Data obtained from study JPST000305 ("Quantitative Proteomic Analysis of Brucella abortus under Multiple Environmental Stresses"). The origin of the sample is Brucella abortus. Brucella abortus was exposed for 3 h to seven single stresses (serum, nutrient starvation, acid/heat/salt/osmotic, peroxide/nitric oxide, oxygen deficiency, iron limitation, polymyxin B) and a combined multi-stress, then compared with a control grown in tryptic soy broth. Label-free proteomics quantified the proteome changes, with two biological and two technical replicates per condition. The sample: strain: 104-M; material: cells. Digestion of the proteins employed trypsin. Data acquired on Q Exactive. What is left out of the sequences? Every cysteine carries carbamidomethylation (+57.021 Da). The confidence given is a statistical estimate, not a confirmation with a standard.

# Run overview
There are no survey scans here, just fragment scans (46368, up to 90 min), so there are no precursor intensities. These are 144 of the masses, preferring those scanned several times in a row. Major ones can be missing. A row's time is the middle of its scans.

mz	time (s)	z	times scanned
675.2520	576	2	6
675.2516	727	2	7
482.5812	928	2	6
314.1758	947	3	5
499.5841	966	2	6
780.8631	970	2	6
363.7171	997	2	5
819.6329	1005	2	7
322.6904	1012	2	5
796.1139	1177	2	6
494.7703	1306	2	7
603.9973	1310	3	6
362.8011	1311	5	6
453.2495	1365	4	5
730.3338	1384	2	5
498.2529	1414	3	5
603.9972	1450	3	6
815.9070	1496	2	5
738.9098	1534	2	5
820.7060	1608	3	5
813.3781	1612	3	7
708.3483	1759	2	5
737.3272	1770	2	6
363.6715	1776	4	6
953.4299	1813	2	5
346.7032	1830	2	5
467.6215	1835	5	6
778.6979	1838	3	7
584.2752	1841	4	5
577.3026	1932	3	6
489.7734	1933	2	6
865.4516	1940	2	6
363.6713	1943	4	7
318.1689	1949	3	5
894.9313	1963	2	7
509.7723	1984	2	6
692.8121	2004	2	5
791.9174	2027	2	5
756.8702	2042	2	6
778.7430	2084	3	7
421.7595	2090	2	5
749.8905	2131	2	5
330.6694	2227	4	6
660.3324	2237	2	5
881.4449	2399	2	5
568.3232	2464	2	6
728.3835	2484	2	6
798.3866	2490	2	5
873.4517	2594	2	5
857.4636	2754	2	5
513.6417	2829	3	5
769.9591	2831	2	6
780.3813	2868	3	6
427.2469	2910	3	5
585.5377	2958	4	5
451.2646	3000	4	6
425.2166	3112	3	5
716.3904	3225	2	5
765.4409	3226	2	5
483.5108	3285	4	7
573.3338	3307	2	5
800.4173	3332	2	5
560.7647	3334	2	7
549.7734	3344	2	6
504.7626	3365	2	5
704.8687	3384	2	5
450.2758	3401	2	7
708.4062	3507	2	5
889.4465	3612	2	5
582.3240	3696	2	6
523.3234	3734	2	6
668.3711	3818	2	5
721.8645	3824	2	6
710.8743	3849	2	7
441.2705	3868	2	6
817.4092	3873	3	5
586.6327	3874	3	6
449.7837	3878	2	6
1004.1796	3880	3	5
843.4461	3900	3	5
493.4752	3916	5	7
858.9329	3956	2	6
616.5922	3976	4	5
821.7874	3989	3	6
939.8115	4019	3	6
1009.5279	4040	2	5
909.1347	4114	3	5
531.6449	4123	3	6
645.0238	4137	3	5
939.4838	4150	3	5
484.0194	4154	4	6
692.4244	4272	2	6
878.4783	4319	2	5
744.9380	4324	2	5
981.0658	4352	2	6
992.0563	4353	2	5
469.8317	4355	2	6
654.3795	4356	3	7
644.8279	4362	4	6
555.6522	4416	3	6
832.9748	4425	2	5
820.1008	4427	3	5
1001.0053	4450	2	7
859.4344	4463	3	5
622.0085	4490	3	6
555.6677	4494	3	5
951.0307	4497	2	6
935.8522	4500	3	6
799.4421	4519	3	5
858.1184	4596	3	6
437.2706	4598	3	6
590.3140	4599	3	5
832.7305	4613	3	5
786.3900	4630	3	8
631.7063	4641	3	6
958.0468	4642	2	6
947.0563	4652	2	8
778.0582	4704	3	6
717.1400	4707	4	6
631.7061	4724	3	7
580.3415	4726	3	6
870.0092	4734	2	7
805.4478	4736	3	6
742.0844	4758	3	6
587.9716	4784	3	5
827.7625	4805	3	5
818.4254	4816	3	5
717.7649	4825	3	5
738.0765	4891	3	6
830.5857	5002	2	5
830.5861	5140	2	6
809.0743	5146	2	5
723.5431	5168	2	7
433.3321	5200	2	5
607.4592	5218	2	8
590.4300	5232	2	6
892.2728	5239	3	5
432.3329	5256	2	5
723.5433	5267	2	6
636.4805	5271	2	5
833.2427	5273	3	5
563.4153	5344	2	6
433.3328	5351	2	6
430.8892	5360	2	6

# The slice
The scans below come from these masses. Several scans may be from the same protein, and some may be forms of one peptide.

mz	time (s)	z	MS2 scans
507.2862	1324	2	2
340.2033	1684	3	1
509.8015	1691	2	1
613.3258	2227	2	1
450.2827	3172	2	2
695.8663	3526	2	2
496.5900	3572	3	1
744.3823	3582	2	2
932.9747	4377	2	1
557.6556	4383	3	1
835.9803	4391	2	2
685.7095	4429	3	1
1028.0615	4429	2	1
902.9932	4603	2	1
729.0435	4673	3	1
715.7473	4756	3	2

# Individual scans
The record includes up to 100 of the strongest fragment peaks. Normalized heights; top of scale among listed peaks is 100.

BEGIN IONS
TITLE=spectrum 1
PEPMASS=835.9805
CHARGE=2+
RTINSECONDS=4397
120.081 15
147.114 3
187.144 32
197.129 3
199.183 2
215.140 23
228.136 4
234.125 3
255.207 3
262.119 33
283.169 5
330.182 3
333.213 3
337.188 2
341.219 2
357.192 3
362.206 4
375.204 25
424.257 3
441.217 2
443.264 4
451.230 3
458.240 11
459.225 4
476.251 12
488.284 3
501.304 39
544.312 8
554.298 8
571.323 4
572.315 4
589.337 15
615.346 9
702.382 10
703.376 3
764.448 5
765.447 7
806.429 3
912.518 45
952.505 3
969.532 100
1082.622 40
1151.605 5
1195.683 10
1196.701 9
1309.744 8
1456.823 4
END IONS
Fragment annotation:
147.114 → y1
333.213 → y3
501.304 → y5
615.346 → y6
702.382 → y7
912.518 → y9
969.532 → y10
1082.622 → y11
1309.744 → y13
1456.823 → y14
215.140 → b2
362.206 → b3
476.251 → b4
589.337 → b5
952.505 → y10-NH3
197.129 → b2-H2O
458.240 → b4-H2O
459.225 → b4-NH3
571.323 → b5-H2O
572.315 → b5-NH3
187.144 → a2
228.136 → int NL
234.125 → int FN-CO
262.119 → int FN
341.219 → int NLL
375.204 → int IFN
488.284 → int IFNL
120.081 → Imm-F
Ranking: {"TIFNLLGPLSNPASVK": "firm"}

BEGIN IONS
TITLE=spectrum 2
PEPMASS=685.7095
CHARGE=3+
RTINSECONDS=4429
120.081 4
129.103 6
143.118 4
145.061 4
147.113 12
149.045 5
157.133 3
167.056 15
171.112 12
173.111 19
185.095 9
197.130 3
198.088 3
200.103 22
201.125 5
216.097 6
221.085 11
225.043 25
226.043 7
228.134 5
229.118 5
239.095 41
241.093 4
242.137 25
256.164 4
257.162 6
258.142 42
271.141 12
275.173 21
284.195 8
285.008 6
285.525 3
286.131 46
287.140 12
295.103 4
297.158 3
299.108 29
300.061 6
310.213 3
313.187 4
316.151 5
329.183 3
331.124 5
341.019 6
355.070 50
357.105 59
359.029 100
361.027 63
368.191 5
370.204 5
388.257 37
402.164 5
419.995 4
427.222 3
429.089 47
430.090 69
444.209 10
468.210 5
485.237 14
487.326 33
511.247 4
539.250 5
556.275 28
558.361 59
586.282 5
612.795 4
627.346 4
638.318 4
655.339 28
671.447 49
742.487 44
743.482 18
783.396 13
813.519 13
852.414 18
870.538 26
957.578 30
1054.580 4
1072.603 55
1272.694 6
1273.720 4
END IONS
Fragment annotation:
147.113 → y1
275.173 → y2
388.257 → y3
487.326 → y4
558.361 → y5
671.447 → y6
742.487 → y7
813.519 → y8
870.538 → y9
957.578 → y10
1072.603 → y11
485.237 → b5
556.275 → b6
655.339 → b7
783.396 → b8
129.103 → y1-H2O
257.162 → y2-H2O
1054.580 → y11-H2O
468.210 → b5-NH3
539.250 → b6-NH3
638.318 → b7-NH3
852.414 → b9-H2O
145.061 → a2
258.142 → a3
627.346 → a7
198.088 → int SGA-H2O
200.103 → int GAA
216.097 → int SGA
256.164 → int AAL
271.141 → int AQA
284.195 → int LAV
313.187 → int IAQ
316.151 → int SID
329.183 → int QSI
331.124 → int DSGA
444.209 → int QSID
Ranking: {"DGIAQAVQSIDSGAALAVLQK": "firm"}

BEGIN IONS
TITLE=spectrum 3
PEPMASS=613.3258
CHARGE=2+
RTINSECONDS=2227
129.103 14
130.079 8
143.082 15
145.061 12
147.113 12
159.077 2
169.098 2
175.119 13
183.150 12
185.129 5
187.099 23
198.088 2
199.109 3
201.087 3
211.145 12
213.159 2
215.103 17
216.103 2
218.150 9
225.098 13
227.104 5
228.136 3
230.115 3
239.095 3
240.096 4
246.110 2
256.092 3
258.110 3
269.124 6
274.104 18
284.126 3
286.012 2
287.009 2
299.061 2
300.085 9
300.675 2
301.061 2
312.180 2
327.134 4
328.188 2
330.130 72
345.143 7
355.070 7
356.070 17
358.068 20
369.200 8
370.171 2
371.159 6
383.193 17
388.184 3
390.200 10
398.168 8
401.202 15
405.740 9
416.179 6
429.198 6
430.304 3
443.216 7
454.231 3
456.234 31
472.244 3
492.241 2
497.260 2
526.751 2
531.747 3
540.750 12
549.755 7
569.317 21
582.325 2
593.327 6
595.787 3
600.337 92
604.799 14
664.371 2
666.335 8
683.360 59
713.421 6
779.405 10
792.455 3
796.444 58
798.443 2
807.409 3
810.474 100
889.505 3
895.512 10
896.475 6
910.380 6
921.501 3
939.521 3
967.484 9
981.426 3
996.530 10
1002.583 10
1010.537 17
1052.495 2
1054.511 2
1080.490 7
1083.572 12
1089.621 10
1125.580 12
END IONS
Fragment annotation:
147.113 → y1
218.150 → y2
390.200 → y4
600.337 → y6
300.675 → y6(2+)
713.421 → y7
810.474 → y8
405.740 → y8(2+)
939.521 → y9
996.530 → y10
1083.572 → y11
143.082 → b2
230.115 → b3
416.179 → b5
129.103 → y1-H2O
582.325 → y6-H2O
921.501 → y9-H2O
269.124 → b4-H2O
398.168 → b5-H2O
388.184 → a5
256.092 → int SGE-H2O
274.104 → int SGE
284.126 → int GEP
345.143 → int ASGE
371.159 → int SGEP
383.193 → int PLGD
454.231 → int PLGDA
593.327 → int PLPLGD
Ranking: {"AASGEPLPLGDAK": "firm"}
Likely co-fragmented peptide: HSLGLSSDVAIK (2+, m/z 613.84): b2 225.098, y4 430.304, y9 889.505, b10 967.484, y10 1002.583, y11 1089.621

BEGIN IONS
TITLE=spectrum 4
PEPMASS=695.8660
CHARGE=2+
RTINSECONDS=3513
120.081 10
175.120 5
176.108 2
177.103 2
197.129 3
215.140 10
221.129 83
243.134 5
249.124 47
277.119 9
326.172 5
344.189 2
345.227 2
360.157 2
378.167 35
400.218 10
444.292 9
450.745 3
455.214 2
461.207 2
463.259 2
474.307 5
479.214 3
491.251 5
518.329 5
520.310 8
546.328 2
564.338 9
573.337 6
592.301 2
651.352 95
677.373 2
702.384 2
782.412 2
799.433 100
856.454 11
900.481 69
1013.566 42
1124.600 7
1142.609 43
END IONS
Fragment annotation:
175.120 → y1
345.227 → y3
444.292 → y4
573.337 → y5
702.384 → y6
799.433 → y7
400.218 → y7(2+)
900.481 → y8
450.745 → y8(2+)
1013.566 → y9
1142.609 → y10
249.124 → b2
378.167 → b3
491.251 → b4
592.301 → b5
782.412 → y7-NH3
1124.600 → y10-H2O
360.157 → b3-H2O
221.129 → a2
463.259 → a4
197.129 → int IT-H2O
215.140 → int IT
243.134 → int EI
277.119 → int FE
455.214 → int PEEV
120.081 → Imm-F
Ranking: {"TFEITPEEVGLR": "firm"}

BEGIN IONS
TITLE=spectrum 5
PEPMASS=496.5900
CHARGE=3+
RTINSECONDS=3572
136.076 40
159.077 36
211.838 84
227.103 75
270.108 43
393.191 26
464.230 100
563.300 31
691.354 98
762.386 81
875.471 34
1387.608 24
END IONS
Fragment annotation:
393.191 → y3
464.230 → y4
563.300 → y5
691.354 → y7
762.386 → y8
875.471 → y9
270.108 → b3-H2O
159.077 → a2
227.103 → int PE
Ranking: {"GETVPEIAGAVASMR": "good"}

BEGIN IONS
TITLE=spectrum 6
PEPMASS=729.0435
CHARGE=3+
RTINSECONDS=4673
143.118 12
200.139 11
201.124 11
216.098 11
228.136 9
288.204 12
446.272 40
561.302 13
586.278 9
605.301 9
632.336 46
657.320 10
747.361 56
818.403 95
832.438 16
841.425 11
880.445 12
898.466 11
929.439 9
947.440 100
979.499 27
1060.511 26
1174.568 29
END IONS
Fragment annotation:
446.272 → y4
561.302 → y5
632.336 → y6
747.361 → y7
818.403 → y8
947.440 → y9
1060.511 → y10
1174.568 → y11
216.098 → b3
586.278 → b7
657.320 → b8
898.466 → b11
929.439 → y9-H2O
880.445 → b11-H2O
200.139 → int IN-CO
228.136 → int IN
Ranking: {"SGAADALAALGINIEADADTIGR": "firm"}

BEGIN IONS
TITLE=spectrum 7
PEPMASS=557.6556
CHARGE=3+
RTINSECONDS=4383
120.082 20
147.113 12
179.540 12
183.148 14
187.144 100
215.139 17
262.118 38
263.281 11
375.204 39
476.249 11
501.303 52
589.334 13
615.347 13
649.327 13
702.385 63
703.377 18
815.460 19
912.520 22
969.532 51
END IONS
The same neutral mass as scan 1, in a different charge state and at about the same time. Shared peaks include scan 1's b4, b5, y1, y5, y6, y7, y9 and y10.
Fragment annotation:
147.113 → y1
501.303 → y5
615.347 → y6
702.385 → y7
815.460 → y8
912.520 → y9
969.532 → y10
215.139 → b2
476.249 → b4
589.334 → b5
187.144 → a2
262.118 → int FN
375.204 → int IFN
120.082 → Imm-F
Ranking: {"TIFNLLGPLSNPASVK": "firm"}

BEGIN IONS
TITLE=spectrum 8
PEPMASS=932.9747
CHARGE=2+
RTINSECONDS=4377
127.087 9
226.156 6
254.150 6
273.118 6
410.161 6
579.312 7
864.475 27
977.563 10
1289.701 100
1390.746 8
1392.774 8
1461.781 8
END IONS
Fragment annotation:
864.475 → y8
977.563 → y9
1289.701 → y12
1390.746 → y13
1461.781 → y14
273.118 → int SGQ
Ranking: {"MSGQATPSQIGGFLMALR": "good"}

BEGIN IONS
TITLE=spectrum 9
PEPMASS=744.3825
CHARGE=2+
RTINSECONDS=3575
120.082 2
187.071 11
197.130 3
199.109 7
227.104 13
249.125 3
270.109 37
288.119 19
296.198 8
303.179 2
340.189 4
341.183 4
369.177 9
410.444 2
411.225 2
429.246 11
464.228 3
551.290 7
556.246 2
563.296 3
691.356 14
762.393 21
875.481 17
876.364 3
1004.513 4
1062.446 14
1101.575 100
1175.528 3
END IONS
The same neutral mass as scan 5, in a different charge state and at about the same time. Recurring here: scan 5's y4, y5, y7, y8 and y9.
Fragment annotation:
464.228 → y4
563.296 → y5
691.356 → y7
762.393 → y8
875.481 → y9
1004.513 → y10
1101.575 → y11
551.290 → y11(2+)
187.071 → b2
288.119 → b3
270.109 → b3-H2O
369.177 → b4-H2O
197.130 → int VP
199.109 → int PE-CO
227.104 → int PE
340.189 → int PEI
411.225 → int PEIA
Ranking: {"GETVPEIAGAVASMR": "firm"}

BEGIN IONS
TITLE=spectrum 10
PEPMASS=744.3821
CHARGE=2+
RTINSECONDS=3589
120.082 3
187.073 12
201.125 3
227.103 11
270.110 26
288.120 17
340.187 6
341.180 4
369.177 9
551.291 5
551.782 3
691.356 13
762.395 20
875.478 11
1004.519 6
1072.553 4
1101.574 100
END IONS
The same precursor as scan 9 and at about the same time. Shared peaks include scan 9's b2, b3, y7, y8, y9, y10, y11 and y11(2+).
Fragment annotation:
691.356 → y7
762.395 → y8
875.478 → y9
1004.519 → y10
1101.574 → y11
551.291 → y11(2+)
187.073 → b2
288.120 → b3
270.110 → b3-H2O
369.177 → b4-H2O
201.125 → int TV
227.103 → int PE
340.187 → int PEI
Ranking: {"GETVPEIAGAVASMR": "firm"}

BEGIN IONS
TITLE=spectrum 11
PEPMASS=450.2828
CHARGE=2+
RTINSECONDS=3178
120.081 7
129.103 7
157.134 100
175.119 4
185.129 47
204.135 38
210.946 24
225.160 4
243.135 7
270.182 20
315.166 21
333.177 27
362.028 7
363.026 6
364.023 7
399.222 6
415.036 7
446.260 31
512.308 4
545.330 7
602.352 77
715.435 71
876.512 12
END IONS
Fragment annotation:
204.135 → y2
333.177 → y3
446.260 → y4
545.330 → y5
602.352 → y6
715.435 → y7
185.129 → b2
129.103 → y1-H2O
315.166 → y3-H2O
157.134 → a2
243.135 → int LE
270.182 → int LGV
399.222 → int GVLE
Ranking: {"ALLGVLEGK": "firm"}

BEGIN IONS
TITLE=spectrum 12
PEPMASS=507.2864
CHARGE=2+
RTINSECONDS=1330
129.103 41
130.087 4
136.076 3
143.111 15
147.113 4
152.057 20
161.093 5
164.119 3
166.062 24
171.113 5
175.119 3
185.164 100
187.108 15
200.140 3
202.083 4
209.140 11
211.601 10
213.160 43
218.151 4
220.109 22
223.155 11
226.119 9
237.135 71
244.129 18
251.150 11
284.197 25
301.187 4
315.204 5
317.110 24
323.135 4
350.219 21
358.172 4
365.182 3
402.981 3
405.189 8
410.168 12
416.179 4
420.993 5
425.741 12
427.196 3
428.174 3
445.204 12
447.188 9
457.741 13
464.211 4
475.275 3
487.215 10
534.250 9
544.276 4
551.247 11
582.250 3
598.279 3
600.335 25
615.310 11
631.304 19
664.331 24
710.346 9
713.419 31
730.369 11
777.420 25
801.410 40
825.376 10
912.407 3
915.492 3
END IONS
Fragment annotation:
187.108 → y2
315.204 → y3
544.276 → y5
631.304 → y6
730.369 → y7
801.410 → y8
213.160 → b2
284.197 → b3
185.164 → a2
317.110 → int SND
358.172 → int NDK
416.179 → int VSND
445.204 → int SNDK
Ranking: {"VIAVSNDKPA": "firm"}

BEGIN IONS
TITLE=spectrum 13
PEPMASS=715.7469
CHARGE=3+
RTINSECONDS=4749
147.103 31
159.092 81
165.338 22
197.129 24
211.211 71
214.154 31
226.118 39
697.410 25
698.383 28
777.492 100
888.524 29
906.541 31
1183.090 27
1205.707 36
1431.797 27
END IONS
Fragment annotation:
777.492 → y7
906.541 → y8
1205.707 → y10
888.524 → y8-H2O
697.410 → b7-H2O
698.383 → b7-NH3
214.154 → a2
226.118 → int PQ
159.092 → Imm-W
Ranking: {"QLVGVFAPQWLEPLAHVLK": "tentative"}

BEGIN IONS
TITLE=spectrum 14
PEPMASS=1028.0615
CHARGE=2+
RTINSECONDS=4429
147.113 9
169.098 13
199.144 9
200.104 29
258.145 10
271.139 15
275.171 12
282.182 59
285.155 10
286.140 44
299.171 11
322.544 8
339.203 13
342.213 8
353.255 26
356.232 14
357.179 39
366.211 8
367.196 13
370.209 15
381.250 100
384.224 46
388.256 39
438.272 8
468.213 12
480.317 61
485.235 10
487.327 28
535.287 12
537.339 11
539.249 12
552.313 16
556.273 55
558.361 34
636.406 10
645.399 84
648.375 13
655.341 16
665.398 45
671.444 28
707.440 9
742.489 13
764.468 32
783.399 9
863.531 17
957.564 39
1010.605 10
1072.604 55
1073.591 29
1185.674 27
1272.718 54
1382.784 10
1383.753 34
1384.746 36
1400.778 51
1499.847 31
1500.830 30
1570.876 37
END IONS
Same neutral mass as scan 2, in a different charge state and at about the same time. Recurring here: that scan's y2, y3, y4, y5, y6, y7, y10 and y11.
Fragment annotation:
147.113 → y1
275.171 → y2
388.256 → y3
487.327 → y4
558.361 → y5
671.444 → y6
742.489 → y7
957.564 → y10
1072.604 → y11
1185.674 → y12
1272.718 → y13
1400.778 → y14
1499.847 → y15
1570.876 → y16
286.140 → b3
357.179 → b4
485.235 → b5
556.273 → b6
655.341 → b7
783.399 → b8
1383.753 → y14-NH3
468.213 → b5-NH3
539.249 → b6-NH3
258.145 → a3
200.104 → int AQ
271.139 → int AQA
299.171 → int QAV
370.209 → int GIAQ
384.224 → int IAQA
1384.746 → y14-NH3 iso1
Ranking: {"DGIAQAVQSIDSGAALAVLQK": "firm"}

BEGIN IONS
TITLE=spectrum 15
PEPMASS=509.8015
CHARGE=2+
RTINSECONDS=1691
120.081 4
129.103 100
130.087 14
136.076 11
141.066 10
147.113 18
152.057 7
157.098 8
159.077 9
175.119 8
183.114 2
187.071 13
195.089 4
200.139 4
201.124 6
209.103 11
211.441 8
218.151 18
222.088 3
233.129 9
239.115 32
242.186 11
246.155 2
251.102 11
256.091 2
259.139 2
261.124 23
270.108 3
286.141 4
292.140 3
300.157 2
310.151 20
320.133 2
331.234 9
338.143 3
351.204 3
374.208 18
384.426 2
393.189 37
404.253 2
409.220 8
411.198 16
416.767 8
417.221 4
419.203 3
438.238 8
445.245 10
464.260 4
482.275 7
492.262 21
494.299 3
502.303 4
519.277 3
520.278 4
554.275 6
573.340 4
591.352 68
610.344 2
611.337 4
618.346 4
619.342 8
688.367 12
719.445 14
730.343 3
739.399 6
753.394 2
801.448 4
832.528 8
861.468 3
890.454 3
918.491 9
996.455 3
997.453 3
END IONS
Fragment annotation:
147.113 → y1
218.151 → y2
331.234 → y3
494.299 → y4
591.352 → y5
719.445 → y6
832.528 → y7
416.767 → y7(2+)
187.071 → b2
300.157 → b3
688.367 → b6
801.448 → b7
129.103 → y1-H2O
130.087 → y1-NH3
200.139 → y2-H2O
201.124 → y2-NH3
159.077 → a2
374.208 → int PYI
445.245 → int PYIA
502.303 → int LKPY
136.076 → Imm-Y
Ranking: {"ADLKPYIAK": "firm"}

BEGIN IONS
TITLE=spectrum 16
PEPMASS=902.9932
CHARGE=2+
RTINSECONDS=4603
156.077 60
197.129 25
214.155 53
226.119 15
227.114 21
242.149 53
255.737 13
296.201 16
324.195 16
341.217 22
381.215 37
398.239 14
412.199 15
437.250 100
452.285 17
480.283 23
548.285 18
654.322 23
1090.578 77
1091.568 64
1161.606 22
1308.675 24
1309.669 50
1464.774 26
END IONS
Fragment annotation:
156.077 → y1
227.114 → y2
437.250 → y4
1090.578 → y9
1161.606 → y10
1308.675 → y11
1464.774 → y13
242.149 → b2
341.217 → b3
398.239 → b4
548.285 → y5-H2O
324.195 → b3-NH3
381.215 → b4-NH3
480.283 → b5-NH3
214.155 → a2
226.119 → int PQ
412.199 → int PQW
654.322 → int PQWLE
Ranking: {"QLVGVFAPQWLEPLAH": "firm"}

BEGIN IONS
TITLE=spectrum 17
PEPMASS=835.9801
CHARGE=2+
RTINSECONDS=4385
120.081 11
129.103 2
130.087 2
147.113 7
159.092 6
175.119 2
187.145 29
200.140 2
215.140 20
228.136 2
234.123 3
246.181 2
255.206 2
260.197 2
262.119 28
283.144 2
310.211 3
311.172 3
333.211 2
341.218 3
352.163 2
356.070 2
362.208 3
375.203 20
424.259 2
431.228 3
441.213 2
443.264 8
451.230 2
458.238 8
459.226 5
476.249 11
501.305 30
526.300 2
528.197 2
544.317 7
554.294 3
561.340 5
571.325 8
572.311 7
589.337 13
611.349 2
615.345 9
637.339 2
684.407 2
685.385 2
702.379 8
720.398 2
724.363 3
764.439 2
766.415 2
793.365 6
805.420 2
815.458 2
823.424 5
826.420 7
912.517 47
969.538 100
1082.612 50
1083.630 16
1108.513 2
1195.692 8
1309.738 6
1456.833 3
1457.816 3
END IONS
The same neutral mass as scan 7, in a different charge state and at about the same time. Shared peaks include that scan's b5, y1, y5, y6, y7, y8, y9 and y10.
Fragment annotation:
147.113 → y1
246.181 → y2
333.211 → y3
501.305 → y5
615.345 → y6
702.379 → y7
815.458 → y8
912.517 → y9
969.538 → y10
1082.612 → y11
1195.692 → y12
1309.738 → y13
1456.833 → y14
215.140 → b2
362.208 → b3
476.249 → b4
589.337 → b5
129.103 → y1-H2O
130.087 → y1-NH3
720.398 → y14-NH3(2+)
458.238 → b4-H2O
459.226 → b4-NH3
571.325 → b5-H2O
572.311 → b5-NH3
684.407 → b6-H2O
685.385 → b6-NH3
187.145 → a2
561.340 → a5
200.140 → int NL-CO
228.136 → int NL
234.123 → int FN-CO
262.119 → int FN
341.218 → int NLL
375.203 → int IFN
120.081 → Imm-F
Ranking: {"TIFNLLGPLSNPASVK": "firm"}

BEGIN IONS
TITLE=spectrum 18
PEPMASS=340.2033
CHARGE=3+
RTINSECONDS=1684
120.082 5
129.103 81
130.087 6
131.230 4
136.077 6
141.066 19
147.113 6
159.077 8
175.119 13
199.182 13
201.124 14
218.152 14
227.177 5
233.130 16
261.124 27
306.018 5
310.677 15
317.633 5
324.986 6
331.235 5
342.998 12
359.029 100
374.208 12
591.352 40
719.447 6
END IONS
The same neutral mass as scan 15, in a different charge state and at about the same time. Recurring here: that scan's y1, y2, y3, y5 and y6.
Fragment annotation:
147.113 → y1
218.152 → y2
331.235 → y3
591.352 → y5
719.447 → y6
129.103 → y1-H2O
130.087 → y1-NH3
201.124 → y2-NH3
159.077 → a2
374.208 → int PYI
136.077 → Imm-Y
Ranking: {"ADLKPYIAK": "firm"}

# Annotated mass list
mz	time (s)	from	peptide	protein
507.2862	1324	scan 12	VIAVSNDKPA	trpD
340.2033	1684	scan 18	ADLKPYIAK	trpD
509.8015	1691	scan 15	ADLKPYIAK	trpD
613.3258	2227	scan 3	AASGEPLPLGDAK	trpD
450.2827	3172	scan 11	ALLGVLEGK	trpD
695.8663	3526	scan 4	TFEITPEEVGLR	trpD
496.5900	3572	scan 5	GETVPEIAGAVASMR	trpD
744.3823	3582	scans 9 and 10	GETVPEIAGAVASMR	trpD
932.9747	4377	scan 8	MSGQATPSQIGGFLMALR	trpD
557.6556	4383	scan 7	TIFNLLGPLSNPASVK	trpD
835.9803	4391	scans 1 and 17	TIFNLLGPLSNPASVK	trpD
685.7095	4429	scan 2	DGIAQAVQSIDSGAALAVLQK	trpD
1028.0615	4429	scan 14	DGIAQAVQSIDSGAALAVLQK	trpD
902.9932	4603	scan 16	QLVGVFAPQWLEPLAH	trpD
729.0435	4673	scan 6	SGAADALAALGINIEADADTIGR	trpD
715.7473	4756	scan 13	QLVGVFAPQWLEPLAHVLK (uncertain)	trpD, if the peptide is right

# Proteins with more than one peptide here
- Scans 1, 2, 3, 4, 5, 6, 7, 8, 9, 10, 11, 12, 14, 15, 16, 17 and 18: 11 peptides of Anthranilate phosphoribosyltransferase (trpD, Q57CZ9). These scans cover residues 2-23, 30-47, 50-64, 119-141, 174-189, 191-206, 245-256, 274-282 and 309-339 of its 339 residues. Scan 13 may belong here too.